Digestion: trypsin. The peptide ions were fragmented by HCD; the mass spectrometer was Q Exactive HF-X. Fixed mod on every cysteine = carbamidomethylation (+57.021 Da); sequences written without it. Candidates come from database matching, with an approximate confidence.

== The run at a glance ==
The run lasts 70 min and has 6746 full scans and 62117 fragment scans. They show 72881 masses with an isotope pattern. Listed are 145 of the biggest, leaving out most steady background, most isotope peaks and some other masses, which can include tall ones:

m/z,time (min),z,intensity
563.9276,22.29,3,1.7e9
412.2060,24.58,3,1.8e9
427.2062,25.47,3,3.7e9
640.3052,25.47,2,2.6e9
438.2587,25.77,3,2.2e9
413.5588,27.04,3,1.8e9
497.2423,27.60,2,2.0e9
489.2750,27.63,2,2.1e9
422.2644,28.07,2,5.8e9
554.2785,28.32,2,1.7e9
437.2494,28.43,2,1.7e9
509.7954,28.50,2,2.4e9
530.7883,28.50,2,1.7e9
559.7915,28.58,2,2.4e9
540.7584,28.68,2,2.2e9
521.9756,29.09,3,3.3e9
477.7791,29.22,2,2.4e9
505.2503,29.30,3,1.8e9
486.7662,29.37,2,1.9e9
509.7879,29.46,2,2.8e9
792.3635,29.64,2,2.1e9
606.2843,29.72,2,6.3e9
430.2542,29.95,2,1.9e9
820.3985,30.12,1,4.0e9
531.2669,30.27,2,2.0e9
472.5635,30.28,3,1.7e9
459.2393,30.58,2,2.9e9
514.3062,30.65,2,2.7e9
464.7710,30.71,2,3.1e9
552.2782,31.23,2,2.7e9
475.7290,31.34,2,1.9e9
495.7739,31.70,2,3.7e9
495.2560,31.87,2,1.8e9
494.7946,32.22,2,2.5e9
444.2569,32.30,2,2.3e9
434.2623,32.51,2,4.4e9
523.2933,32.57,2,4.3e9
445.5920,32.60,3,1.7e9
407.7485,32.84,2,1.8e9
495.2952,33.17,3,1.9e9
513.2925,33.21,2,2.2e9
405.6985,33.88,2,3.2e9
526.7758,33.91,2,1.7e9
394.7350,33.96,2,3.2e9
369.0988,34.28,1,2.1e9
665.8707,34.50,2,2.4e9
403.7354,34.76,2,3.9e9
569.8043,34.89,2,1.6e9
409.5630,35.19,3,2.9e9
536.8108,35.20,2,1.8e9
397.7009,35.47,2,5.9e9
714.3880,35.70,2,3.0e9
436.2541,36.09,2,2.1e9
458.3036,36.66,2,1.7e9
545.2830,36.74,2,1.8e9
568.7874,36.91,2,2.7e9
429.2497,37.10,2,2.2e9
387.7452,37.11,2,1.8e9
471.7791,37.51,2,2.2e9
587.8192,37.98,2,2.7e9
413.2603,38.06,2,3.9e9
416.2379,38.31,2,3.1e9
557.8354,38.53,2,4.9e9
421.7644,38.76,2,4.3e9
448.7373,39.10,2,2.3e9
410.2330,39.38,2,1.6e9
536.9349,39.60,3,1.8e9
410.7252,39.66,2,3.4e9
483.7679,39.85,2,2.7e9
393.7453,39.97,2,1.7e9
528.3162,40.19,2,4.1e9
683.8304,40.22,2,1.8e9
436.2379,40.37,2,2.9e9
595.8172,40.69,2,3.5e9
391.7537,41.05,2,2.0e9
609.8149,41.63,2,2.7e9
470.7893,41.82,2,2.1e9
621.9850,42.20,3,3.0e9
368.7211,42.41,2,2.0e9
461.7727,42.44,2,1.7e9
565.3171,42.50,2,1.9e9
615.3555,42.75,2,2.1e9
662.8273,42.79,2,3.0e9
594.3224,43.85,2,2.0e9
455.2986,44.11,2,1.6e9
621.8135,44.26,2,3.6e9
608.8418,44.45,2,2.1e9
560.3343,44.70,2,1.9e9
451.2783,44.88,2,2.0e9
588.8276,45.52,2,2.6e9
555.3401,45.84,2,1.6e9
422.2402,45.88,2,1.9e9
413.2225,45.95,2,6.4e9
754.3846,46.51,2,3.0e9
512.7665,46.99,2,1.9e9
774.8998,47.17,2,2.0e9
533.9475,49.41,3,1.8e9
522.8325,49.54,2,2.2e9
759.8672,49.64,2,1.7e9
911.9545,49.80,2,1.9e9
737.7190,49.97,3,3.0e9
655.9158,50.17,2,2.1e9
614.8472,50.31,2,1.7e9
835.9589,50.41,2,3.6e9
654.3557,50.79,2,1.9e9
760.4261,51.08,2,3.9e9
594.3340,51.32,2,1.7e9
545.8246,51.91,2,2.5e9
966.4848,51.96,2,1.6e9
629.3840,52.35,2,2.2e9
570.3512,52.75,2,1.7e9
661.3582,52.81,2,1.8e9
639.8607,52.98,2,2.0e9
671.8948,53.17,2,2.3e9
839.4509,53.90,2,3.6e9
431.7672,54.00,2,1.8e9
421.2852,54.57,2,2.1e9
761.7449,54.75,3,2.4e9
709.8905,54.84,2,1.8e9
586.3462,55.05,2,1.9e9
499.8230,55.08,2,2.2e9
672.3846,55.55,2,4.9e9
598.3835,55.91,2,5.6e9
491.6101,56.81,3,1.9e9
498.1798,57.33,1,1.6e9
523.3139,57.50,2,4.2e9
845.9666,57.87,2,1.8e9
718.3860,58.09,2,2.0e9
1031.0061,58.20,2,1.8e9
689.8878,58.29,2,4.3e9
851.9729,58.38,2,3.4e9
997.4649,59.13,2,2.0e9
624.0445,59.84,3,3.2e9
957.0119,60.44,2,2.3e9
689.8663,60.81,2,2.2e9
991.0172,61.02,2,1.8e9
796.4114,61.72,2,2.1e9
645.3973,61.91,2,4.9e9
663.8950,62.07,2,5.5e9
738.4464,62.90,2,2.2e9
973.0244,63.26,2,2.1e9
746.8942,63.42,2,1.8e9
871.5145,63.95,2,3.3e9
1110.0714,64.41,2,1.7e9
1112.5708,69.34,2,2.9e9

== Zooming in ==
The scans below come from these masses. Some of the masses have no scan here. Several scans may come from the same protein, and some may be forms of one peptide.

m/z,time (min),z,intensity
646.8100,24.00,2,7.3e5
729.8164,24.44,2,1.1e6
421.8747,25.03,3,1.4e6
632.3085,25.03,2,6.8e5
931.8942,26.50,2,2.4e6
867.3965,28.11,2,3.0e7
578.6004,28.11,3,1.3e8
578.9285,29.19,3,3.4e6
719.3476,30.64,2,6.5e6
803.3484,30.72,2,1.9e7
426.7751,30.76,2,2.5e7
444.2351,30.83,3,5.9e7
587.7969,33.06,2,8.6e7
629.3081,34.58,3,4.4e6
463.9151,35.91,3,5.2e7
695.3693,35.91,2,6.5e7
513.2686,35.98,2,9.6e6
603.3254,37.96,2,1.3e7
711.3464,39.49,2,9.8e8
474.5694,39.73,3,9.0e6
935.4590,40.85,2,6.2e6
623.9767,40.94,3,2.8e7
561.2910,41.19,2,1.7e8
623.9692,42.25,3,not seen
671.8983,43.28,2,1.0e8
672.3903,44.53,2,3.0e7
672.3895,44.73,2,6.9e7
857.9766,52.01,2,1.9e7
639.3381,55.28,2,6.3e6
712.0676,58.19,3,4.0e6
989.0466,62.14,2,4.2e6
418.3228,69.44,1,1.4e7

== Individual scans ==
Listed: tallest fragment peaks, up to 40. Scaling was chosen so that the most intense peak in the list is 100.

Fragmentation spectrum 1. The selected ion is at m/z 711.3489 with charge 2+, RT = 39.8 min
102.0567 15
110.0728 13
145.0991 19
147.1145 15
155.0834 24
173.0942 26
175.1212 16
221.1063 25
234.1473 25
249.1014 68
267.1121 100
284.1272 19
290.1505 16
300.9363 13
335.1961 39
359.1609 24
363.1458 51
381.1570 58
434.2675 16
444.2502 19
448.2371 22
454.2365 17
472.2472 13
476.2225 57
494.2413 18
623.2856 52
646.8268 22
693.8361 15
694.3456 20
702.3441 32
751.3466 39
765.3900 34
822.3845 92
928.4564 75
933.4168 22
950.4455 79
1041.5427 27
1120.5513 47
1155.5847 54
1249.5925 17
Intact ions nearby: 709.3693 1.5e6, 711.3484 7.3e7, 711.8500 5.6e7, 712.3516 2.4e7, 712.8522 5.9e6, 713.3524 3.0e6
Best match: EHNIYAEMVTSK
Certainty: 0.99
Competing matches: none found
Source protein: Cof-type HAD-IIB family hydrolase (CKN69_07005, A0A2R8A337)
Fragment ions:
m/z 102.06: a1
m/z 110.07: H immonium
m/z 147.11: y1
m/z 234.15: y2
m/z 249.10: b2-H2O
m/z 267.11: b2
m/z 335.20: y3
m/z 363.15: b3-H2O
m/z 381.16: b3
m/z 434.27: y4
m/z 494.24: b4
m/z 646.83: y11(2+)
m/z 694.35: y6
m/z 702.34: parent-H2O(2+)
m/z 765.39: y7
m/z 928.46: y8
m/z 1041.54: y9
m/z 1155.58: y10
Likely also present: ATEGLQAQFGEDR, 2+, precursor 711.35. Ions: b2 173.09, y1 175.12, y2 290.15, b4 359.16, b5 472.25, y5 623.29, y6 751.35, y7 822.38, y8 950.45, y10 1120.55, y11 1249.59

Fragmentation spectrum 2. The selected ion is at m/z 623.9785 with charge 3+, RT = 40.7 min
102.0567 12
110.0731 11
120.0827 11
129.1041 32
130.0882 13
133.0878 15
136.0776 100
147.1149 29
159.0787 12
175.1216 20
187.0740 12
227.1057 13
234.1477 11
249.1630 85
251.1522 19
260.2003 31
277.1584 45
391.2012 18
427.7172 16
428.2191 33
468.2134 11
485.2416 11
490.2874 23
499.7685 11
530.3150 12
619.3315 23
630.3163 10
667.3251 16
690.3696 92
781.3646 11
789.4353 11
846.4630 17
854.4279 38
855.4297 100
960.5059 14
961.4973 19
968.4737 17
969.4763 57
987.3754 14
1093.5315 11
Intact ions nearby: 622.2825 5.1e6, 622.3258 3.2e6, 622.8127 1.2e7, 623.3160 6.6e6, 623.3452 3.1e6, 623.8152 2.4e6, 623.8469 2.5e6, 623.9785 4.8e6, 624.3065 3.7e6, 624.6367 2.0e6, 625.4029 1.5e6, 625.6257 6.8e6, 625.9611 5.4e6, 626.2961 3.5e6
Best match: HLTSNNNENGVAEAIMR
Certainty: 0.99
Competing matches: none found
Source protein: Cof-type HAD-IIB family hydrolase (CKN69_07005, A0A2R8A337)
Fragment ions:
m/z 102.06: E immonium
m/z 110.07: H immonium
m/z 175.12: y1
m/z 251.15: b2
m/z 490.29: y4
m/z 619.33: y5
m/z 667.33: b6
m/z 690.37: y6
m/z 781.36: b7
m/z 789.44: y7
m/z 846.46: y8
m/z 960.51: y9

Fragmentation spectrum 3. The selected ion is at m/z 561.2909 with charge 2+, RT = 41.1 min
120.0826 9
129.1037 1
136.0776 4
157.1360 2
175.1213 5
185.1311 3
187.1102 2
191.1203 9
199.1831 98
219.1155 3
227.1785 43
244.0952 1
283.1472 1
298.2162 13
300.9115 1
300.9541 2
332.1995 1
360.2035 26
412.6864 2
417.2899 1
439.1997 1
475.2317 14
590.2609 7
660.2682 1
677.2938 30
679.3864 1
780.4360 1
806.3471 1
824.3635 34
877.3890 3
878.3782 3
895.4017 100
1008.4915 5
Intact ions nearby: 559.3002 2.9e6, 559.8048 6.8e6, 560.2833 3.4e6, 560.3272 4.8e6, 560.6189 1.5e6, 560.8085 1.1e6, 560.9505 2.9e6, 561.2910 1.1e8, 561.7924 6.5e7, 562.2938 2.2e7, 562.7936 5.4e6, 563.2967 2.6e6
Best match: LIAFSDDGQR
Certainty: 0.99
Competing matches: none found
Source protein: Cof-type HAD-IIB family hydrolase (CKN69_07005, A0A2R8A337)
Fragment ions:
m/z 120.08: F immonium
m/z 157.14: int(IA-CO)
m/z 175.12: y1
m/z 185.13: int(IA)
m/z 191.12: int(AF-CO)
m/z 199.18: a2
m/z 219.12: int(AF)
m/z 227.18: b2
m/z 298.22: b3
m/z 332.20: int(IAF)
m/z 360.20: y3
m/z 412.69: y7(2+)
m/z 439.20: y8-H2O(2+)
m/z 475.23: y4
m/z 590.26: y5
m/z 660.27: y6-NH3
m/z 677.29: y6
m/z 806.35: y7-H2O
m/z 824.36: y7
m/z 877.39: y8-H2O
m/z 878.38: y8-NH3
m/z 895.40: y8
m/z 1008.49: y9

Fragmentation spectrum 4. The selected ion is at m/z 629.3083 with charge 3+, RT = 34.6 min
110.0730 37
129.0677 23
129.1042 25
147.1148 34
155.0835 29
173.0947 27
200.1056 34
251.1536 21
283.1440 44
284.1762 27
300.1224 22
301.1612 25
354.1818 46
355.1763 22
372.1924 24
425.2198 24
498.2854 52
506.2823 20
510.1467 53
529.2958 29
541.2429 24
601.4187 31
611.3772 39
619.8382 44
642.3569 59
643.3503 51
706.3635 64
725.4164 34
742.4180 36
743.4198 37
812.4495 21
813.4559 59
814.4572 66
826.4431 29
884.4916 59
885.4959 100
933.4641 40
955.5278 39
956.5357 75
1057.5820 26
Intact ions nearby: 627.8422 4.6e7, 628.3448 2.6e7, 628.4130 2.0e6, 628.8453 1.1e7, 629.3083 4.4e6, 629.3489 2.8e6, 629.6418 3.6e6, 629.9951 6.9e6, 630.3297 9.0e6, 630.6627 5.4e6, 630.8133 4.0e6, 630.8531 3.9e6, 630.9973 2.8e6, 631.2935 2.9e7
Compared with scan 2, this peptide measures about 15.99 Da heavier. Shared peaks include that scan's b2. Shifted by that mass: scan 2's y4 to 506.28, y6 to 706.36.
Best match: HLTSNNNENGVAEAIM[+15.9949]R
Certainty: 0.90
Competing matches: none found
Source protein: Cof-type HAD-IIB family hydrolase (CKN69_07005, A0A2R8A337)
Fragment ions:
m/z 110.07: H immonium
m/z 251.15: b2
m/z 506.28: y4
m/z 541.24: b10(2+)
m/z 642.36: y6-CH4SO
m/z 706.36: y6

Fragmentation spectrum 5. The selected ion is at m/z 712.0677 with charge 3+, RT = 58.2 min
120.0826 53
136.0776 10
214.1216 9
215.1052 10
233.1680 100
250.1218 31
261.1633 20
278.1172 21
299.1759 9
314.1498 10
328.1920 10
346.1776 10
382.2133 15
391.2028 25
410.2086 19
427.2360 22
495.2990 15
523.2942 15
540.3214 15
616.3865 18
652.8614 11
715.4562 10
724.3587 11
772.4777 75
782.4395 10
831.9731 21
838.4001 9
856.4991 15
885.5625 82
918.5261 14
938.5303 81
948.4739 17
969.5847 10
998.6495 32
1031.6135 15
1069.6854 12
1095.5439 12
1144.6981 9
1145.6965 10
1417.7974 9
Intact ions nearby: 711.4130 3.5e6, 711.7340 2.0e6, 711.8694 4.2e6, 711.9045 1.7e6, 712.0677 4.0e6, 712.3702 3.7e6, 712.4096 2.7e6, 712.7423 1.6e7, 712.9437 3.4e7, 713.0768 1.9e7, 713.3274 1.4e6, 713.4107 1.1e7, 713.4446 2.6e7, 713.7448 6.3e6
Best match: RIESVASLLVNLNPDTTYK at M+1
Certainty: 0.80
Competing matches: something unlisted, probability 0.20
Source protein: Cof-type HAD-IIB family hydrolase (CKN69_07005, A0A2R8A337), if the peptide is right
Fragment ions:
m/z 136.08: Y immonium
m/z 382.21: b3-NH3
m/z 724.36: y6
m/z 838.40: y7
m/z 856.50: b8
m/z 969.58: b9

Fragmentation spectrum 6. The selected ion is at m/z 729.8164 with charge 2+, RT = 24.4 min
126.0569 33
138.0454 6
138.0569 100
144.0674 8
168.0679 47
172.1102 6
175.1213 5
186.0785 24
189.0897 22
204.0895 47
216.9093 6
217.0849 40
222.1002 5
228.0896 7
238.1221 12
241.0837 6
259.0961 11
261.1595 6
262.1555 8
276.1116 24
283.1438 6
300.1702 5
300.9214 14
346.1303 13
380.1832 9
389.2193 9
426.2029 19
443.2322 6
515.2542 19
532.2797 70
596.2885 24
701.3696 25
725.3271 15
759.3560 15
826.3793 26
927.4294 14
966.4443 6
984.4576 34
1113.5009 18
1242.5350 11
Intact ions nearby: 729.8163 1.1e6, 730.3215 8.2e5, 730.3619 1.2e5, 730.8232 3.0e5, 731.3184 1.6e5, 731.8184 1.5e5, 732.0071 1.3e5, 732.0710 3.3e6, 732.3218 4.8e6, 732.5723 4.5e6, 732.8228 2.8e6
Best match: SEEEGTTEGNYSR
Certainty: 0.99
Competing matches: none found
Source protein: LysM domain-containing protein (CKN69_10475, A0A7Z8CXA0)
Fragment ions:
m/z 175.12: y1
m/z 189.09: a2
m/z 217.08: b2
m/z 262.16: y2
m/z 346.13: b3
m/z 596.29: y5
m/z 725.33: y6
m/z 826.38: y7
m/z 927.43: y8
m/z 966.44: y9-H2O
m/z 984.46: y9
m/z 1113.50: y10
m/z 1242.54: y11

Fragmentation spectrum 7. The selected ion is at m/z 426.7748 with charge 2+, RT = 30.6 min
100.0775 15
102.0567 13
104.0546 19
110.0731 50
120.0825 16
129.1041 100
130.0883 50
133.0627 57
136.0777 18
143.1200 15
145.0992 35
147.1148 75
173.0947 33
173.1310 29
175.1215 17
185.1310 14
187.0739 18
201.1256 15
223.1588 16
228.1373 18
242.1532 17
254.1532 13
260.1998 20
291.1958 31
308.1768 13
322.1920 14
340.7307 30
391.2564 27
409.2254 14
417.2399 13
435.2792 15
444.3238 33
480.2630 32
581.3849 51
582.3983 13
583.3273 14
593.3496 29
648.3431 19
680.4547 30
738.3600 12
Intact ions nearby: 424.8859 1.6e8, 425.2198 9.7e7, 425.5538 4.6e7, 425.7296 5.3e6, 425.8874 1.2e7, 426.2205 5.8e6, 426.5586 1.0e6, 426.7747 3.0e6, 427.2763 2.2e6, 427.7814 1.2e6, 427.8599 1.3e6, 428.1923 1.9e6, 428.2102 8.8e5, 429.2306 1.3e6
Best match: ATVHAILK
Certainty: 0.99
Competing matches: none found
Source protein: Cof-type HAD-IIB family hydrolase (CKN69_07005, A0A2R8A337)
Fragment ions:
m/z 110.07: H immonium
m/z 129.10: y1-H2O
m/z 130.09: y1-NH3
m/z 145.10: a2
m/z 147.11: y1
m/z 173.09: b2
m/z 173.13: int(TV-CO)
m/z 185.13: int(AI)
m/z 201.13: int(TV)
m/z 254.15: b3-H2O
m/z 260.20: y2
m/z 291.20: y5(2+)
m/z 308.18: int(VHA)
m/z 322.19: int(HAI)
m/z 340.73: y6(2+)
m/z 391.26: y7(2+)
m/z 409.23: b4
m/z 435.28: int(HAIL)
m/z 444.32: y4
m/z 480.26: b5
m/z 581.38: y5
m/z 593.35: b6
m/z 680.45: y6

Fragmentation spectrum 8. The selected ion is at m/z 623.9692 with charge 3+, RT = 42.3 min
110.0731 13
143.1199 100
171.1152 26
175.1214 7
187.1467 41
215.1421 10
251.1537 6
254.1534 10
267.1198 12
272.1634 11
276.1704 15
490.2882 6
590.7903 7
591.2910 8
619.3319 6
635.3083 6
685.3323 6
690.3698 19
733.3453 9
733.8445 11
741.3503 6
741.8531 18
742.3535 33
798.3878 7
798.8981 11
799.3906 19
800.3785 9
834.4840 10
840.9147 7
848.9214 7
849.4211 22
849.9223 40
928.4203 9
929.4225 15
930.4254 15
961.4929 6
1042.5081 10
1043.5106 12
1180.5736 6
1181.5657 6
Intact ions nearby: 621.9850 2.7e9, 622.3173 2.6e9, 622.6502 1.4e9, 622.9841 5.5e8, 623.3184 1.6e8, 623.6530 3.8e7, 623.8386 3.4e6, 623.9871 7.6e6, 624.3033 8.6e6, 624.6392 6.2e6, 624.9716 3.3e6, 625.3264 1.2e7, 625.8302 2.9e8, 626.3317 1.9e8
The same precursor as scan 2, but 2 min later. Shared peaks include scan 2's b2, y1, y4, y5 and y6.
Best match: HLTSNNNENGVAEAIMR
Certainty: 0.80
Competing matches: something unlisted, probability 0.20
Source protein: Cof-type HAD-IIB family hydrolase (CKN69_07005, A0A2R8A337), if the peptide is right
Fragment ions:
m/z 110.07: H immonium
m/z 175.12: y1
m/z 251.15: b2
m/z 490.29: y4
m/z 619.33: y5
m/z 690.37: y6

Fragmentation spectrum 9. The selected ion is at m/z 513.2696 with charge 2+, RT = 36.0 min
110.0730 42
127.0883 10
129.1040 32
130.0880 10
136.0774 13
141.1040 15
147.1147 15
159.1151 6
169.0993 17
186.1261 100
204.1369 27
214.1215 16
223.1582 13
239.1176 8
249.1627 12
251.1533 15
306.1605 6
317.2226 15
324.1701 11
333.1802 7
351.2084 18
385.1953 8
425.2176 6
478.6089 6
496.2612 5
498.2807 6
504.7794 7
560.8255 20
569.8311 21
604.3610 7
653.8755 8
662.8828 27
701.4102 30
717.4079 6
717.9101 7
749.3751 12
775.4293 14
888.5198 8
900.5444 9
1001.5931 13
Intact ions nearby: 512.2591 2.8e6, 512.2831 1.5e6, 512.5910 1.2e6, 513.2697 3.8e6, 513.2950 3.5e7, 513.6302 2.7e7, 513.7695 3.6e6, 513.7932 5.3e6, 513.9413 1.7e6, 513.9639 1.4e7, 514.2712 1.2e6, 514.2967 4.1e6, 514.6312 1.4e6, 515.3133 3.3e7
Best match: IYSITDEGK
Certainty: 0.99
Competing matches: none found
Source protein: PadR family transcriptional regulator (CKN69_05185, A0A7Z8D1G6)
Fragment ions:
m/z 129.10: y1-H2O
m/z 130.09: y1-NH3
m/z 136.08: Y immonium
m/z 147.11: y1
m/z 204.14: y2
m/z 249.16: a2
m/z 333.18: y3
m/z 749.38: y7

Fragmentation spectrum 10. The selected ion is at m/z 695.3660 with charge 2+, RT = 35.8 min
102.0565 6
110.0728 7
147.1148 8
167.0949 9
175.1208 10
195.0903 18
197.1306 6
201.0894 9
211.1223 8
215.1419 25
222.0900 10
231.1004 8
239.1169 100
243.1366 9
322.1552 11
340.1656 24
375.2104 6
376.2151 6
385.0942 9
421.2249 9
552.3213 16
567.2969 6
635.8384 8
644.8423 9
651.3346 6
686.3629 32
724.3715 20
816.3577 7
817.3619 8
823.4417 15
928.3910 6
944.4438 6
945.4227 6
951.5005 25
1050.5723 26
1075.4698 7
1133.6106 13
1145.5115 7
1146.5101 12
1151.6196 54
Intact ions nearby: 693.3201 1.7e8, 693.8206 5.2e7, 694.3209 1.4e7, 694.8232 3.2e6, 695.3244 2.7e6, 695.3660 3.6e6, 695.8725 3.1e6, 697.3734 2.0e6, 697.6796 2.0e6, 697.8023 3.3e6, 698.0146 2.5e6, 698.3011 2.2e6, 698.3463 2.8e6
Best match: THTVQVGDTLYR
Certainty: 0.90
Competing matches: none found
Source protein: LysM domain-containing protein (CKN69_10475, A0A7Z8CXA0)
Fragment ions:
m/z 110.07: H immonium
m/z 175.12: y1
m/z 197.13: int(TL-H2O)
m/z 211.12: a2
m/z 215.14: int(TL)
m/z 239.12: b2
m/z 322.16: b3-H2O
m/z 340.17: b3
m/z 421.22: b4-H2O
m/z 552.32: y4
m/z 567.30: b5
m/z 635.84: y11-H2O(2+)
m/z 644.84: y11(2+)
m/z 686.36: parent-H2O(2+)
m/z 724.37: y6
m/z 823.44: y7
m/z 951.50: y8
m/z 1050.57: y9
m/z 1133.61: y10-H2O
m/z 1151.62: y10

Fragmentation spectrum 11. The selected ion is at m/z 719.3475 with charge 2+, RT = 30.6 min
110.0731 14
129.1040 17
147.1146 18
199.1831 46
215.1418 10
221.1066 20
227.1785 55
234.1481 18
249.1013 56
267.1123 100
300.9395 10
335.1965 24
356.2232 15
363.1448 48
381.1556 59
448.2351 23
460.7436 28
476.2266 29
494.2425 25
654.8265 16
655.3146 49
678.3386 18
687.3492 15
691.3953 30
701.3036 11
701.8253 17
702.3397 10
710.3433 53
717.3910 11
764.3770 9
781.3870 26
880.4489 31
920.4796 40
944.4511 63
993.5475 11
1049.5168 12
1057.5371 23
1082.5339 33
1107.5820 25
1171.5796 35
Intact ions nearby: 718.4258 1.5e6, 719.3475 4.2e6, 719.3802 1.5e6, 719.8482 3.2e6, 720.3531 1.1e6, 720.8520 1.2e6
Relative to scan 1, this peptide measures about 16.00 Da heavier. The peaks in common include scan 1's b2, b3, b4, y1, y2 and y3. Moved by the same mass: that scan's y6 to 710.34, y7 to 781.39, y8 to 944.45, y9 to 1057.54, y10 to 1171.58.
Best match: EHNIYAEM[+15.9949]VTSK
Certainty: 0.99
Competing matches: none found
Source protein: Cof-type HAD-IIB family hydrolase (CKN69_07005, A0A2R8A337)
Fragment ions:
m/z 110.07: H immonium
m/z 129.10: y1-H2O
m/z 147.11: y1
m/z 234.15: y2
m/z 249.10: b2-H2O
m/z 267.11: b2
m/z 335.20: y3
m/z 363.14: b3-H2O
m/z 381.16: b3
m/z 476.23: b4-H2O
m/z 494.24: b4
m/z 654.83: y11(2+)
m/z 687.35: parent-CH4SO(2+)
m/z 710.34: y6
m/z 717.39: y7-CH4SO
m/z 781.39: y7
m/z 880.45: y8-CH4SO
m/z 944.45: y8
m/z 1057.54: y9
m/z 1107.58: y10-CH4SO
m/z 1171.58: y10

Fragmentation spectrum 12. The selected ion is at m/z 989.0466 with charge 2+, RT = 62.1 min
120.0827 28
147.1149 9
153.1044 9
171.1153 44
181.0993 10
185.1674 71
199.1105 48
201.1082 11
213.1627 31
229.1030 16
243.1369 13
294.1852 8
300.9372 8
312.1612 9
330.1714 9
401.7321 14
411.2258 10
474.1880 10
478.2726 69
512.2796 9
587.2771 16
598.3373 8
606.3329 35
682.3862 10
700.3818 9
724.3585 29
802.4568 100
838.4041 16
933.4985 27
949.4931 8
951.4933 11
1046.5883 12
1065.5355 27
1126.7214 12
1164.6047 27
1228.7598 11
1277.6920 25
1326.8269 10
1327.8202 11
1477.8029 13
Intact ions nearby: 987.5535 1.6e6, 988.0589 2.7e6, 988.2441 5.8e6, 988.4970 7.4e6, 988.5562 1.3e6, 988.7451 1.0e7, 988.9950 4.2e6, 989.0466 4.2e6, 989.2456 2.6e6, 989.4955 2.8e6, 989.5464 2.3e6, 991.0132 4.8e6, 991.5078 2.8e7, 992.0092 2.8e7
Best match: IESVASLLVNLNPDTTYK
Certainty: 0.99
Competing matches: none found
Source protein: Cof-type HAD-IIB family hydrolase (CKN69_07005, A0A2R8A337)
Fragment ions:
m/z 147.11: y1
m/z 243.14: b2
m/z 312.16: b3-H2O
m/z 330.17: b3
m/z 411.23: y3
m/z 512.28: y4
m/z 682.39: b7-H2O
m/z 724.36: y6
m/z 838.40: y7
m/z 951.49: y8
m/z 1065.54: y9
m/z 1164.60: y10
m/z 1277.69: y11
m/z 1477.80: y13

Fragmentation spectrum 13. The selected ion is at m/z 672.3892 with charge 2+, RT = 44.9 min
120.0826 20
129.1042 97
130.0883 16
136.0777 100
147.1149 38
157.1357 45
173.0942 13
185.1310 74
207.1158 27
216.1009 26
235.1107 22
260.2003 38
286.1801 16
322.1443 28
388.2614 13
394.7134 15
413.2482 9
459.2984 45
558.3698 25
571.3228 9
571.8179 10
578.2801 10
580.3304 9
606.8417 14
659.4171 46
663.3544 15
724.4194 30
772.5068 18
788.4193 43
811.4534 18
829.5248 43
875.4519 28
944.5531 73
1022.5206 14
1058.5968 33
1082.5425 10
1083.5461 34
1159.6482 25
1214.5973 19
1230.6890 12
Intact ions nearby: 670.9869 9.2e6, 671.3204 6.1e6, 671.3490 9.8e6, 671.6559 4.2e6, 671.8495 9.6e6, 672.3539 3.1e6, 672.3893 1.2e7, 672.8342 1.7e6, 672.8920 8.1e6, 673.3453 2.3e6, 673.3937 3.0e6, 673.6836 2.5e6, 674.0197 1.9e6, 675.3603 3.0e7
Best match: IATNN[+0.9840]GLTVAQLK
Certainty: 0.99
Competing matches: none found
Source protein: LysM domain-containing protein (CKN69_10475, A0A7Z8CXA0)
Fragment ions:
m/z 129.10: y1-H2O
m/z 130.09: y1-NH3
m/z 147.11: y1
m/z 157.14: a2
m/z 173.09: int(AT)
m/z 185.13: b2
m/z 216.10: int(TN)
m/z 260.20: y2
m/z 286.18: b3
m/z 388.26: y3
m/z 459.30: y4
m/z 558.37: y5
m/z 571.32: y11-H2O(2+)
m/z 571.82: y11-NH3(2+)
m/z 580.33: y11(2+)
m/z 606.84: y12-H2O(2+)
m/z 659.42: y6
m/z 772.51: y7
m/z 829.52: y8
m/z 944.55: y9
m/z 1058.60: y10
m/z 1159.65: y11
m/z 1230.69: y12

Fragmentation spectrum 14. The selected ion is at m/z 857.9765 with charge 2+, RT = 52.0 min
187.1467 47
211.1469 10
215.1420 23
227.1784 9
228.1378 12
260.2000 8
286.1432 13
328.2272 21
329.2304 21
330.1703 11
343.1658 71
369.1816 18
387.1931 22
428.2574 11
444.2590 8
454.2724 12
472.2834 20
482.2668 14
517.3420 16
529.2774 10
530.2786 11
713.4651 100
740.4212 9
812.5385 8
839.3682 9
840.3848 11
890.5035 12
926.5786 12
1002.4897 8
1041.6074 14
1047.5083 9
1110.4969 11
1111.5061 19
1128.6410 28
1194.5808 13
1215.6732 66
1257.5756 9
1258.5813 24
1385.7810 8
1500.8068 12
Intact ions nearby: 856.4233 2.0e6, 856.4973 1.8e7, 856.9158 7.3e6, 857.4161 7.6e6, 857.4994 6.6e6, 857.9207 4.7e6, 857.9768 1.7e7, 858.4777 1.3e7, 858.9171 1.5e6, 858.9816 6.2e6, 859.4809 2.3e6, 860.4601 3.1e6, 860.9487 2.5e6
Best match: TLN[+0.9840]GLSSDNVPVGTVLK
Certainty: 0.99
Competing matches: none found
Source protein: LysM domain-containing protein (CKN69_10475, A0A7Z8CXA0)
Fragment ions:
m/z 187.15: a2
m/z 215.14: b2
m/z 260.20: y2
m/z 286.14: int(LN[+0.9840]G)
m/z 330.17: b3
m/z 369.18: b4-H2O
m/z 387.19: b4
m/z 454.27: int(PVGTV)
m/z 482.27: b5-H2O
m/z 517.34: y5
m/z 713.47: y7
m/z 812.54: y8
m/z 926.58: y9
m/z 1002.49: b10
m/z 1041.61: y10
m/z 1128.64: y11
m/z 1215.67: y12
m/z 1385.78: y14
m/z 1500.81: y15

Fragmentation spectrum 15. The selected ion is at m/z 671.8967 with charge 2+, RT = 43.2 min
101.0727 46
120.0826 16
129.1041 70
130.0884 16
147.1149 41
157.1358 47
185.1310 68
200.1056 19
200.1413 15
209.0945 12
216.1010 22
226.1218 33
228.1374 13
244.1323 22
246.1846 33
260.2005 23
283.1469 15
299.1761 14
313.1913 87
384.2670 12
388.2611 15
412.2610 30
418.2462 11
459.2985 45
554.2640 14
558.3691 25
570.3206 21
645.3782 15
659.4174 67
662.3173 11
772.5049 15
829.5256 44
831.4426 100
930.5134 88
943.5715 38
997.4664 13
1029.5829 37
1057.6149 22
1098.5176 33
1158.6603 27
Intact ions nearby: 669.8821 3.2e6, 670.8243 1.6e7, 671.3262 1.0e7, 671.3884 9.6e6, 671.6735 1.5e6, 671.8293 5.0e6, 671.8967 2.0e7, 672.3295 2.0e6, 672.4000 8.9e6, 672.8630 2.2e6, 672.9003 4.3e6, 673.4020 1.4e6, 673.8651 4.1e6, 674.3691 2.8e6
Relative to scan 13, this peptide measures about 0.98 Da lighter. The peaks in common include that scan's y1, y2, y3, y4, y5, y6, y7 and y8. Moved by the same mass: that scan's y9 to 943.57, y10 to 1057.61, y11 to 1158.66.
Best match: IATNNGLTVAQLK
Certainty: 0.99
Competing matches: none found
Source protein: LysM domain-containing protein (CKN69_10475, A0A7Z8CXA0)
Fragment ions:
m/z 101.07: Q immonium
m/z 129.10: y1-H2O
m/z 130.09: y1-NH3
m/z 147.11: y1
m/z 157.14: a2
m/z 185.13: b2
m/z 260.20: y2
m/z 299.18: int(VAQ)
m/z 388.26: y3
m/z 459.30: y4
m/z 554.26: b6-NH3
m/z 558.37: y5
m/z 659.42: y6
m/z 772.50: y7
m/z 829.53: y8
m/z 943.57: y9
m/z 1057.61: y10
m/z 1158.66: y11
Likely also present: LAQVVGENLSGVR, 2+, precursor 671.39. Ions: b3 313.19, b4 412.26, y4 418.25, y6 645.38, y8 831.44, y9 930.51, y10 1029.58

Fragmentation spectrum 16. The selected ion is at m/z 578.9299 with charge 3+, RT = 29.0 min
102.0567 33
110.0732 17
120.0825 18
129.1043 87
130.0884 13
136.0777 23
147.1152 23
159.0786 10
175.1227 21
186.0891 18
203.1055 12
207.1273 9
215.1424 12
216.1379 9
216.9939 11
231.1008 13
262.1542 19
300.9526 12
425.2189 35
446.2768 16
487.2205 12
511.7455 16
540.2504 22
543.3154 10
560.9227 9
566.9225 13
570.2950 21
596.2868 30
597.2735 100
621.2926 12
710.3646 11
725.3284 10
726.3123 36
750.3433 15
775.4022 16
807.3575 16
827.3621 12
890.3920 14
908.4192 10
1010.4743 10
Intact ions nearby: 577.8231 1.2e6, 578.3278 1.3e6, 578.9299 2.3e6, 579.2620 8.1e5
Best match: KFSEEEGTTEGN[+0.9840]YSR
Certainty: 0.99
Competing matches: none found
Source protein: LysM domain-containing protein (CKN69_10475, A0A7Z8CXA0)
Fragment ions:
m/z 102.06: E immonium
m/z 120.08: F immonium
m/z 136.08: Y immonium
m/z 159.08: int(GT)
m/z 175.12: y1
m/z 203.11: int(TT)
m/z 231.10: int(TE)
m/z 262.15: y2
m/z 425.22: y3
m/z 540.25: y4
m/z 597.27: y5
m/z 621.29: b5
m/z 726.31: y6
m/z 750.34: b6
m/z 807.36: b7
m/z 827.36: y7
m/z 890.39: b8-H2O
m/z 908.42: b8

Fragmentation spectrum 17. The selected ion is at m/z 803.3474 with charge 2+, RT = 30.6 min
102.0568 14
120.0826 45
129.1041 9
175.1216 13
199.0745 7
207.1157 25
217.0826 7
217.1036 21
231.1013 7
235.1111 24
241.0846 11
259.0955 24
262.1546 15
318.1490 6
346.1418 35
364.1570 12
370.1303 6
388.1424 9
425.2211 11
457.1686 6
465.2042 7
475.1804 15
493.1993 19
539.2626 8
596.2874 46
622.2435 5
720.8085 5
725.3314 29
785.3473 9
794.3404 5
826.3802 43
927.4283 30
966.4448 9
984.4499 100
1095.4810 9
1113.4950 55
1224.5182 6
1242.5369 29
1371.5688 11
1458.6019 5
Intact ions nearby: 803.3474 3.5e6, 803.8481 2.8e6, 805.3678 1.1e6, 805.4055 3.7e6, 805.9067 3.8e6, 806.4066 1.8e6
Against scan 6, the neutral mass is about 147.06 Da heavier. Recurring here: scan 6's y2, y5, y6, y7, y8, y9, y10 and y11. Shifted by that mass: scan 6's b2 to 364.16 (b3 here), b3 to 493.20 (b4 here).
Best match: FSEEEGTTEGNYSR
Certainty: 0.99
Competing matches: none found
Source protein: LysM domain-containing protein (CKN69_10475, A0A7Z8CXA0)
Fragment ions:
m/z 102.06: E immonium
m/z 120.08: F immonium
m/z 175.12: y1
m/z 199.07: int(SE-H2O)
m/z 207.12: a2
m/z 217.08: int(SE)
m/z 231.10: int(TE)
m/z 235.11: b2
m/z 241.08: int(EE-H2O)
m/z 259.10: int(EE)
m/z 262.15: y2
m/z 346.14: b3-H2O
m/z 364.16: b3
m/z 370.13: int(EEE-H2O)
m/z 388.14: int(EEE)
m/z 425.22: y3
m/z 465.20: a4
m/z 493.20: b4
m/z 539.26: y4
m/z 596.29: y5
m/z 622.24: b5
m/z 720.81: y13-H2O(2+)
m/z 725.33: y6
m/z 794.34: parent-H2O(2+)
m/z 826.38: y7
m/z 927.43: y8
m/z 966.44: y9-H2O
m/z 984.45: y9
m/z 1095.48: y10-H2O
m/z 1113.50: y10
m/z 1224.52: y11-H2O
m/z 1242.54: y11
m/z 1458.60: y13

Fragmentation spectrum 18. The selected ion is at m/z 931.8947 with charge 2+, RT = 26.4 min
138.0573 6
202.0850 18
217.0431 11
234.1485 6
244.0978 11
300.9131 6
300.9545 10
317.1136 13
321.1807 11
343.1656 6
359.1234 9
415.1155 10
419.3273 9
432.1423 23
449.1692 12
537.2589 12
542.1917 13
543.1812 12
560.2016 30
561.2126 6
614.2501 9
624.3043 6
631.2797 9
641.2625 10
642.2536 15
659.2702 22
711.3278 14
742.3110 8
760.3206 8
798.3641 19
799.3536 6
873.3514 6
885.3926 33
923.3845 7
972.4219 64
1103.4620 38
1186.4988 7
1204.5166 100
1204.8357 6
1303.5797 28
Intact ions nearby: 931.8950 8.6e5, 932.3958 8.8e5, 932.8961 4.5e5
Best match: SNDDQVTMSSSSSSESSK
Certainty: 0.99
Competing matches: none found
Source protein: LysM domain-containing protein (CKN69_10475, A0A7Z8CXA0)
Fragment ions:
m/z 202.09: b2
m/z 234.15: y2
m/z 244.10: int(DQ)
m/z 317.11: b3
m/z 321.18: y3
m/z 343.17: int(DQV)
m/z 359.12: int(DDQ)
m/z 415.12: b4-NH3
m/z 432.14: b4
m/z 537.26: y5
m/z 542.19: b5-H2O
m/z 543.18: b5-NH3
m/z 560.20: b5
m/z 631.28: a6
m/z 641.26: b6-H2O
m/z 659.27: b6
m/z 711.33: y7
m/z 742.31: b7-H2O
m/z 760.32: b7
m/z 798.36: y8
m/z 873.35: b8-H2O
m/z 885.39: y9
m/z 923.38: parent-NH3(2+)
m/z 972.42: y10
m/z 1103.46: y11
m/z 1186.50: y12-H2O
m/z 1204.52: y12
m/z 1303.58: y13

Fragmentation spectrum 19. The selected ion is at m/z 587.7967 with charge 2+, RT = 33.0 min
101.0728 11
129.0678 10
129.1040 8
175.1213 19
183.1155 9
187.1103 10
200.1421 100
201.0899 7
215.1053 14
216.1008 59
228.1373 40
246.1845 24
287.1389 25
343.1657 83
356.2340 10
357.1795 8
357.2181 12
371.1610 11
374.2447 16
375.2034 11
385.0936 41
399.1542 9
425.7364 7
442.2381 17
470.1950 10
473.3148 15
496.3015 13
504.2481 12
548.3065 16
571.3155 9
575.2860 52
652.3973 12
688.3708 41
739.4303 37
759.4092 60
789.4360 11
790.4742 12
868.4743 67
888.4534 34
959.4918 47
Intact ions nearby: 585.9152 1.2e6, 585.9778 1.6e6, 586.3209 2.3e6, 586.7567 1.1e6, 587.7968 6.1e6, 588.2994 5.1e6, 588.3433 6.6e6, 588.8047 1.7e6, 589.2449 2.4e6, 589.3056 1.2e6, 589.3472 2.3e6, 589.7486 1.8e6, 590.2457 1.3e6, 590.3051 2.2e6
Best match: TNAEAIAEAER
Certainty: 0.99
Competing matches: none found
Source protein: Cof-type HAD-IIB family hydrolase (CKN69_07005, A0A2R8A337)
Fragment ions:
m/z 175.12: y1
m/z 216.10: b2
m/z 287.14: b3
m/z 375.20: y3
m/z 399.15: b4-NH3
m/z 470.20: b5-NH3
m/z 504.25: y4
m/z 575.29: y5
m/z 688.37: y6
m/z 759.41: y7
m/z 888.45: y8
m/z 959.49: y9

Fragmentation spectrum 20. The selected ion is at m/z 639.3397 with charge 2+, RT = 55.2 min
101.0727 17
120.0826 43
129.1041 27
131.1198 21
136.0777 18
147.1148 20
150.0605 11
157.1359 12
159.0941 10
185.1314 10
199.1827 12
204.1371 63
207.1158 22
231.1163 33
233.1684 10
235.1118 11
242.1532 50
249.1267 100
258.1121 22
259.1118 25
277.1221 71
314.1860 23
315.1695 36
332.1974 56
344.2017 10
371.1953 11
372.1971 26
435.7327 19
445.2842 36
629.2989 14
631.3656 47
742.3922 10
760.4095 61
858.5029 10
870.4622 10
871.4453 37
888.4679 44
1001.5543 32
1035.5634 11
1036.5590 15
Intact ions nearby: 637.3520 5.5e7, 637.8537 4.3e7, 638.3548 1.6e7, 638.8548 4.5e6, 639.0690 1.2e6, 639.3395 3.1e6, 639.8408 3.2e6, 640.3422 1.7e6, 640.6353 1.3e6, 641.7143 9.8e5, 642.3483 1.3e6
Best match: EFLQEWIQGK
Certainty: 0.99
Competing matches: none found
Source protein: PadR family transcriptional regulator (CKN69_05185, A0A7Z8D1G6)
Fragment ions:
m/z 101.07: Q immonium
m/z 120.08: F immonium
m/z 129.10: y1-H2O
m/z 147.11: y1
m/z 159.09: W immonium
m/z 204.14: y2
m/z 242.15: int(LQ)
m/z 249.13: a2
m/z 258.11: int(QE)
m/z 259.11: b2-H2O
m/z 277.12: b2
m/z 314.19: y3-H2O
m/z 315.17: y3-NH3
m/z 332.20: y3
m/z 371.20: int(LQE)
m/z 372.20: b3-H2O
m/z 435.73: y7-H2O(2+)
m/z 445.28: y4
m/z 629.30: b5-H2O
m/z 631.37: y5
m/z 742.39: y6-H2O
m/z 760.41: y6
m/z 870.46: y7-H2O
m/z 871.45: y7-NH3
m/z 888.47: y7
m/z 1001.55: y8

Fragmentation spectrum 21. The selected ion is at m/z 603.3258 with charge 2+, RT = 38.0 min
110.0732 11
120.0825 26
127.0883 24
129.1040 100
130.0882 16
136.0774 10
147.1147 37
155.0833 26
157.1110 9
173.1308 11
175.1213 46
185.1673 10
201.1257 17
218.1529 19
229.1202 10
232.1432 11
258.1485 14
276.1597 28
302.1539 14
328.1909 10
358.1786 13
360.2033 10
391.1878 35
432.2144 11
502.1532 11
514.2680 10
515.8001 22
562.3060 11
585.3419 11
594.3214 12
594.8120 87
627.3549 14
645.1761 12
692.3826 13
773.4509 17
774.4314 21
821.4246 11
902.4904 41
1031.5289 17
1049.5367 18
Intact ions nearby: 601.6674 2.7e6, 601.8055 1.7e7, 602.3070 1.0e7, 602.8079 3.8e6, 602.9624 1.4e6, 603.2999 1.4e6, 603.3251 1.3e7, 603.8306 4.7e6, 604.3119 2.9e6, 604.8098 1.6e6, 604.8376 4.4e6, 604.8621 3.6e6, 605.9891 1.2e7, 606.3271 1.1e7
Best match: RVEELFQER
Certainty: 0.99
Competing matches: none found
Source protein: PadR family transcriptional regulator (CKN69_05185, A0A7Z8D1G6)
Fragment ions:
m/z 120.08: F immonium
m/z 157.11: y1-H2O
m/z 175.12: y1
m/z 514.27: b4
m/z 594.32: parent-H2O(2+)
m/z 594.81: parent-NH3(2+)
m/z 627.35: b5
m/z 692.38: y5
m/z 774.43: b6
m/z 821.42: y6
m/z 902.49: b7
m/z 1031.53: b8
m/z 1049.54: y8

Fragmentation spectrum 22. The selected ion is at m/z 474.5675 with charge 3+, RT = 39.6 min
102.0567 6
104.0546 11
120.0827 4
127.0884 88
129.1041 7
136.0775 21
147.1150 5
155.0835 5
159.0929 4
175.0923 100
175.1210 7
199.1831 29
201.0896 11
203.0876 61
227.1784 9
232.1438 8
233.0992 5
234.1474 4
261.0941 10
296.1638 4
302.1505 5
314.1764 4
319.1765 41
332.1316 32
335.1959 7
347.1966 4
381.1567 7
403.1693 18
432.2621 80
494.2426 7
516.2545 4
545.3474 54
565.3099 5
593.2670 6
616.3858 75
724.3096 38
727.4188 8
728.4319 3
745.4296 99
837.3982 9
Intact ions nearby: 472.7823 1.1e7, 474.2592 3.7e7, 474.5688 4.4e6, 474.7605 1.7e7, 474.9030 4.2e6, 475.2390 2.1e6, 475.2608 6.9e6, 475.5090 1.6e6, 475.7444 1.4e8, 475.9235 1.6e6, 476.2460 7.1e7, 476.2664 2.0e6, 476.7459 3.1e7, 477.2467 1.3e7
Same neutral mass as scan 1, in a different charge state and at about the same time. Recurring here: scan 1's b3, b4, y1, y2 and y3.
Best match: EHNIYAEMVTSK
Certainty: 0.90
Competing matches: none found
Source protein: Cof-type HAD-IIB family hydrolase (CKN69_07005, A0A2R8A337)
Fragment ions:
m/z 102.06: a1
m/z 104.05: M immonium
m/z 129.10: y1-H2O
m/z 136.08: Y immonium
m/z 147.12: y1
m/z 234.15: y2
m/z 335.20: y3
m/z 381.16: b3
m/z 494.24: b4
m/z 565.31: y5
Likely also present: AMEAIISGR, 2+, precursor 474.26. Ions: y1 175.12, b2 203.09, y2 232.14, y3 319.18, b3 332.13, b4 403.17, y4 432.26, b5 516.25, y5 545.35, y6 616.39, y7 745.43

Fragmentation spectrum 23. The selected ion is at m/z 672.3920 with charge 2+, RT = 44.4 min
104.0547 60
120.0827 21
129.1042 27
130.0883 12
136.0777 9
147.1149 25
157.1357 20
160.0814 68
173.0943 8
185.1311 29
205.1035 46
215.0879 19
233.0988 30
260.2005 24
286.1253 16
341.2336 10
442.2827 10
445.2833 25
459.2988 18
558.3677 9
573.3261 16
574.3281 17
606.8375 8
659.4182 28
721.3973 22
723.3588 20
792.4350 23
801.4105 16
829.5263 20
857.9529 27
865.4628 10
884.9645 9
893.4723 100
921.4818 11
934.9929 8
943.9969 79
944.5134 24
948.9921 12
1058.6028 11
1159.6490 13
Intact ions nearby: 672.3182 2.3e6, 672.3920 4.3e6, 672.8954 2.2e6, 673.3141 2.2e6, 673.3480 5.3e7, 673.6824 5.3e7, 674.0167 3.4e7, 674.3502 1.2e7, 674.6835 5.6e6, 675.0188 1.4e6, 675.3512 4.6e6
The same precursor as scan 13 and at about the same time. Shared peaks include scan 13's y1, y2, y4, y5, y6, y8, y10 and y11.
Best match: IATNN[+0.9840]GLTVAQLK
Certainty: 0.80
Competing matches: IATN[+0.9840]NGLTVAQLK, probability 0.20
Source protein: LysM domain-containing protein (CKN69_10475, A0A7Z8CXA0)
Fragment ions under the best match:
m/z 129.10: y1-H2O
m/z 130.09: y1-NH3
m/z 147.11: y1
m/z 157.14: a2
m/z 185.13: b2
m/z 260.20: y2
m/z 459.30: y4
m/z 558.37: y5
m/z 606.84: y12-H2O(2+)
m/z 659.42: y6
m/z 829.53: y8
m/z 1058.60: y10
m/z 1159.65: y11

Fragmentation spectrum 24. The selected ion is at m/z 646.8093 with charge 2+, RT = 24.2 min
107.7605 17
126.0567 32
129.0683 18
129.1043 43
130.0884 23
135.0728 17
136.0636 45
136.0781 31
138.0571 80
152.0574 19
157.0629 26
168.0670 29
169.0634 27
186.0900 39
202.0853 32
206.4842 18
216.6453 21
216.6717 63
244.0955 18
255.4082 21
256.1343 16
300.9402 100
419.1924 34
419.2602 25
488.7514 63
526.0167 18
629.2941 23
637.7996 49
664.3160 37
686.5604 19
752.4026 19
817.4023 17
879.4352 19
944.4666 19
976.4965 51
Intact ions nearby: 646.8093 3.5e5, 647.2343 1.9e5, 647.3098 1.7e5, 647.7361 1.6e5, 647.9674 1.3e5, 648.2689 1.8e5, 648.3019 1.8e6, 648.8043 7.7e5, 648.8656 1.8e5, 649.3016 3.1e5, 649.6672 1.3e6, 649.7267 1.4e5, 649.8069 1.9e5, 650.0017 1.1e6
Best match: SNDPSKEAW[+15.9949]SR
Certainty: 0.35
Competing matches: something unlisted, probability 0.65
Source protein: LysM domain-containing protein (CKN69_10475, A0A7Z8CXA0), if the peptide is right
Fragment ions:
m/z 202.09: b2
m/z 488.75: y8(2+)
m/z 629.29: b6
m/z 637.80: parent-H2O(2+)
m/z 664.32: y5
m/z 879.44: y7
m/z 976.50: y8

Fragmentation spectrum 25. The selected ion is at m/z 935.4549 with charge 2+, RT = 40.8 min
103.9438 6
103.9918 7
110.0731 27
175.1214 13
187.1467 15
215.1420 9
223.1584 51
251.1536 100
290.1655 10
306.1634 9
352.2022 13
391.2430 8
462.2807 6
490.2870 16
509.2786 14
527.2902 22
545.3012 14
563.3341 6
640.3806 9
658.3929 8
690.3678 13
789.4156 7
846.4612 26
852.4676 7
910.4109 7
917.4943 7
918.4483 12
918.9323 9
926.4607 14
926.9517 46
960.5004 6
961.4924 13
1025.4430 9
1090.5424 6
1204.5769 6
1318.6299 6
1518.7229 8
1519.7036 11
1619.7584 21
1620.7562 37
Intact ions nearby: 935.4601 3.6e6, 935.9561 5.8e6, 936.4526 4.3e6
Same neutral mass as scan 2, at another charge and at about the same time. Shared peaks include that scan's b2, y1, y4, y6, y8 and y9.
Best match: HLTSNNNENGVAEAIMR
Certainty: 0.90
Competing matches: none found
Source protein: Cof-type HAD-IIB family hydrolase (CKN69_07005, A0A2R8A337)
Fragment ions:
m/z 110.07: H immonium
m/z 175.12: y1
m/z 187.15: int(LT-CO)
m/z 215.14: int(LT)
m/z 223.16: a2
m/z 251.15: b2
m/z 306.16: y2
m/z 352.20: b3
m/z 490.29: y4
m/z 690.37: y6
m/z 846.46: y8
m/z 910.41: b8
m/z 926.46: parent-H2O(2+)
m/z 926.95: parent-NH3(2+)
m/z 960.50: y9
m/z 1518.72: y14
m/z 1619.76: y15
m/z 1620.76: y15 13C

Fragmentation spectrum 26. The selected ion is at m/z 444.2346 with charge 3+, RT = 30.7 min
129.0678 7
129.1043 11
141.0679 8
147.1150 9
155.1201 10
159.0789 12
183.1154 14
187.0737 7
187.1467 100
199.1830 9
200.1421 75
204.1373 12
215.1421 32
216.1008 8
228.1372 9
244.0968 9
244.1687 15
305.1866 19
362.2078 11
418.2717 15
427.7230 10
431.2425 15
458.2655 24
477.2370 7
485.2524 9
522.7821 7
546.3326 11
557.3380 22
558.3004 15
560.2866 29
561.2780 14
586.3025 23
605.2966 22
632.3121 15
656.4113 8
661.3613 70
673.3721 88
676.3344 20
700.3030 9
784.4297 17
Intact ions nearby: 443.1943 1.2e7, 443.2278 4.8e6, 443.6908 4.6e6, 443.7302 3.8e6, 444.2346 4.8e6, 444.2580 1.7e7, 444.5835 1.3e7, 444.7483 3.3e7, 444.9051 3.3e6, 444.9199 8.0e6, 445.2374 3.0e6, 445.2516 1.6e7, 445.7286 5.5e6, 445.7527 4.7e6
Best match: TNAEAIAEAERR
Certainty: 0.60
Competing matches: something unlisted, probability 0.40
Source protein: Cof-type HAD-IIB family hydrolase (CKN69_07005, A0A2R8A337), if the peptide is right
Fragment ions:
m/z 216.10: b2
m/z 522.78: y9(2+)
m/z 558.30: y10(2+)

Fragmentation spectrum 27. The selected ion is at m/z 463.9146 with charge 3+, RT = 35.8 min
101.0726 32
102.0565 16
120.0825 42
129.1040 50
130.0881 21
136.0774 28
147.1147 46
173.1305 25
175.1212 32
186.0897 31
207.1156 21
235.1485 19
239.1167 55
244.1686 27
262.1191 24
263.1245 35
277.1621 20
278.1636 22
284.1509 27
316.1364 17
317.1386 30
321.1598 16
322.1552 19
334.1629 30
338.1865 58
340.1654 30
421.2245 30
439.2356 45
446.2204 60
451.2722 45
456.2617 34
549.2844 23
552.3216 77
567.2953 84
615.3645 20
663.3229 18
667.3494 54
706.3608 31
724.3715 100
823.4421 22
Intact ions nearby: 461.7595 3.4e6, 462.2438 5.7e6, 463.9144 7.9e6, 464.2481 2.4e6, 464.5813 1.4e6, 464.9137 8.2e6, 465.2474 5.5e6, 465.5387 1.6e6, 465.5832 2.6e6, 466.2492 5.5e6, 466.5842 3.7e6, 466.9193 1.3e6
The same neutral mass as scan 10, at another charge and at about the same time. The peaks in common include that scan's b2, b3, b5, y1, y4, y6 and y7.
Best match: THTVQVGDTLYR
Certainty: 0.99
Competing matches: none found
Source protein: LysM domain-containing protein (CKN69_10475, A0A7Z8CXA0)
Fragment ions:
m/z 101.07: Q immonium
m/z 136.08: Y immonium
m/z 175.12: y1
m/z 239.12: b2
m/z 284.15: b5(2+)
m/z 321.16: y2-NH3
m/z 322.16: b3-H2O
m/z 338.19: y2
m/z 340.17: b3
m/z 421.22: b4-H2O
m/z 439.24: b4
m/z 451.27: y3
m/z 549.28: b5-H2O
m/z 552.32: y4
m/z 567.30: b5
m/z 667.35: y5
m/z 706.36: b7-NH3
m/z 724.37: y6
m/z 823.44: y7

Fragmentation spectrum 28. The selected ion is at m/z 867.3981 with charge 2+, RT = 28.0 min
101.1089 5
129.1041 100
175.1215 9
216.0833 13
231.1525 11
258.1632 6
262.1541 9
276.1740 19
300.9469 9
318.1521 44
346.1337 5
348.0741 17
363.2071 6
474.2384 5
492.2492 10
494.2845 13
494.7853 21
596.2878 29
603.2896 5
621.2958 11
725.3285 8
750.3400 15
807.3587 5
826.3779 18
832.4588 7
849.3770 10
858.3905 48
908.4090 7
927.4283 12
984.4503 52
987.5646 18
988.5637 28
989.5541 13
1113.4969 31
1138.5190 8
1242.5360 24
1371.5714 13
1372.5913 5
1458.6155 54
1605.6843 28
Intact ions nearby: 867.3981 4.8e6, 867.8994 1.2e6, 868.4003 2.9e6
Against scan 16, this peptide measures about 0.99 Da lighter. The peaks in common include scan 16's b5, b6, b7, b8, y1 and y2. Shifted by that mass: scan 16's y5 to 596.29, y6 to 725.33, y7 to 826.38.
Best match: KFSEEEGTTEGNYSR
Certainty: 0.99
Competing matches: none found
Source protein: LysM domain-containing protein (CKN69_10475, A0A7Z8CXA0)
Fragment ions:
m/z 101.11: a1
m/z 175.12: y1
m/z 258.16: b2-H2O
m/z 262.15: y2
m/z 276.17: b2
m/z 363.21: b3
m/z 474.24: b4-H2O
m/z 492.25: b4
m/z 596.29: y5
m/z 603.29: b5-H2O
m/z 621.30: b5
m/z 725.33: y6
m/z 750.34: b6
m/z 807.36: b7
m/z 826.38: y7
m/z 858.39: parent-H2O(2+)
m/z 908.41: b8
m/z 927.43: y8
m/z 984.45: y9
m/z 1113.50: y10
m/z 1242.54: y11
m/z 1371.57: y12
m/z 1458.62: y13
m/z 1605.68: y14

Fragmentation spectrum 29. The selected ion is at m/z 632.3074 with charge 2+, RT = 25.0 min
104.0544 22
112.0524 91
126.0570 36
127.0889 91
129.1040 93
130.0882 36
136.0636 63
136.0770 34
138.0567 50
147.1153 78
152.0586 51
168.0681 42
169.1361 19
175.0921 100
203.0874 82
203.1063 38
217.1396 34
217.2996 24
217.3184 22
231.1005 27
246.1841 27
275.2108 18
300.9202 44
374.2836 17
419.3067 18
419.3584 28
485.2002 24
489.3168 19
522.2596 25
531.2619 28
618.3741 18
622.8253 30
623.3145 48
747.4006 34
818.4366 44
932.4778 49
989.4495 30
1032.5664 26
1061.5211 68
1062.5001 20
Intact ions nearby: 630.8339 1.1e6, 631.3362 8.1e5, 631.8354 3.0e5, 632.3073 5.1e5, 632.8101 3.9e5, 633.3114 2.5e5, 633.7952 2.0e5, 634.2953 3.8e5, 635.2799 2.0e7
Best match: AMENAEEDVKK
Certainty: 0.99
Competing matches: none found
Source protein: Cof-type HAD-IIB family hydrolase (CKN69_07005, A0A2R8A337)
Fragment ions:
m/z 104.05: M immonium
m/z 129.10: y1-H2O
m/z 130.09: y1-NH3
m/z 147.12: y1
m/z 175.09: a2
m/z 203.09: b2
m/z 275.21: y2
m/z 374.28: y3
m/z 489.32: y4
m/z 522.26: y9-H2O(2+)
m/z 531.26: y9(2+)
m/z 747.40: y6
m/z 818.44: y7
m/z 932.48: y8
m/z 1061.52: y9

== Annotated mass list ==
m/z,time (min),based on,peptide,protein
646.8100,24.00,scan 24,SNDPSKEAW[+15.9949]SR (only a guess),"LysM domain-containing protein (A0A7Z8CXA0), if the peptide is right"
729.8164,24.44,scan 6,SEEEGTTEGNYSR,LysM domain-containing protein (A0A7Z8CXA0)
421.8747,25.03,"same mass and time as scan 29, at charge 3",AMENAEEDVKK,Cof-type HAD-IIB family hydrolase (A0A2R8A337)
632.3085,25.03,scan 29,AMENAEEDVKK,Cof-type HAD-IIB family hydrolase (A0A2R8A337)
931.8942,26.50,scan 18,SNDDQVTMSSSSSSESSK,LysM domain-containing protein (A0A7Z8CXA0)
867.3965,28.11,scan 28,KFSEEEGTTEGNYSR,LysM domain-containing protein (A0A7Z8CXA0)
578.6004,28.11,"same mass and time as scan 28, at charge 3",KFSEEEGTTEGNYSR,LysM domain-containing protein (A0A7Z8CXA0)
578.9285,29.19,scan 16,KFSEEEGTTEGN[+0.9840]YSR,LysM domain-containing protein (A0A7Z8CXA0)
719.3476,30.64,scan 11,EHNIYAEM[+15.9949]VTSK,Cof-type HAD-IIB family hydrolase (A0A2R8A337)
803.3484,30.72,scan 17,FSEEEGTTEGNYSR,LysM domain-containing protein (A0A7Z8CXA0)
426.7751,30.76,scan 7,ATVHAILK,Cof-type HAD-IIB family hydrolase (A0A2R8A337)
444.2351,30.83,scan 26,TNAEAIAEAERR (uncertain),"Cof-type HAD-IIB family hydrolase (A0A2R8A337), if the peptide is right"
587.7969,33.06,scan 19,TNAEAIAEAER,Cof-type HAD-IIB family hydrolase (A0A2R8A337)
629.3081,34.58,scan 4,HLTSNNNENGVAEAIM[+15.9949]R,Cof-type HAD-IIB family hydrolase (A0A2R8A337)
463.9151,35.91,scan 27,THTVQVGDTLYR,LysM domain-containing protein (A0A7Z8CXA0)
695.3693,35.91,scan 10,THTVQVGDTLYR,LysM domain-containing protein (A0A7Z8CXA0)
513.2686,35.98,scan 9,IYSITDEGK,PadR family transcriptional regulator (A0A7Z8D1G6)
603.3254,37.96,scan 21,RVEELFQER,PadR family transcriptional regulator (A0A7Z8D1G6)
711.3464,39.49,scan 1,EHNIYAEMVTSK,Cof-type HAD-IIB family hydrolase (A0A2R8A337)
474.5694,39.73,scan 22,EHNIYAEMVTSK,Cof-type HAD-IIB family hydrolase (A0A2R8A337)
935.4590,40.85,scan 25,HLTSNNNENGVAEAIMR,Cof-type HAD-IIB family hydrolase (A0A2R8A337)
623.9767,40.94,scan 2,HLTSNNNENGVAEAIMR,Cof-type HAD-IIB family hydrolase (A0A2R8A337)
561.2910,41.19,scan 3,LIAFSDDGQR,Cof-type HAD-IIB family hydrolase (A0A2R8A337)
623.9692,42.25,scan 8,HLTSNNNENGVAEAIMR (uncertain),"Cof-type HAD-IIB family hydrolase (A0A2R8A337), if the peptide is right"
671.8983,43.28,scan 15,IATNNGLTVAQLK,LysM domain-containing protein (A0A7Z8CXA0)
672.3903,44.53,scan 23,IATNN[+0.9840]GLTVAQLK (site uncertain),LysM domain-containing protein (A0A7Z8CXA0)
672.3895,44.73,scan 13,IATNN[+0.9840]GLTVAQLK,LysM domain-containing protein (A0A7Z8CXA0)
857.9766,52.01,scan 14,TLN[+0.9840]GLSSDNVPVGTVLK,LysM domain-containing protein (A0A7Z8CXA0)
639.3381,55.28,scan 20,EFLQEWIQGK,PadR family transcriptional regulator (A0A7Z8D1G6)
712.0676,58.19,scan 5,RIESVASLLVNLNPDTTYK at M+1 (uncertain),"Cof-type HAD-IIB family hydrolase (A0A2R8A337), if the peptide is right"
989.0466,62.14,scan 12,IESVASLLVNLNPDTTYK,Cof-type HAD-IIB family hydrolase (A0A2R8A337)
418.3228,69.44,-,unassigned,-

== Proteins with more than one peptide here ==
- Scans 1, 2, 3, 4, 7, 11, 12, 19, 22, 25 and 29: 7 peptides of Cof-type HAD-IIB family hydrolase (CKN69_07005, A0A2R8A337). These scans cover residues 23-33, 86-93, 97-108, 119-136, 171-180, 253-263 and 267-283 of its 289 residues. Scans 5, 8 and 26 may belong here too.
- Scans 6, 10, 13, 14, 15, 16, 17, 18, 23, 27 and 28: 7 peptides of LysM domain-containing protein (CKN69_10475, A0A7Z8CXA0). These scans cover residues 17-31, 77-94 and 154-195 of its 197 residues. Scan 24 may belong here too.
- Scans 9, 20 and 21: 3 peptides of PadR family transcriptional regulator (CKN69_05185, A0A7Z8D1G6). These scans cover residues 63-81 and 105-113 of its 186 residues.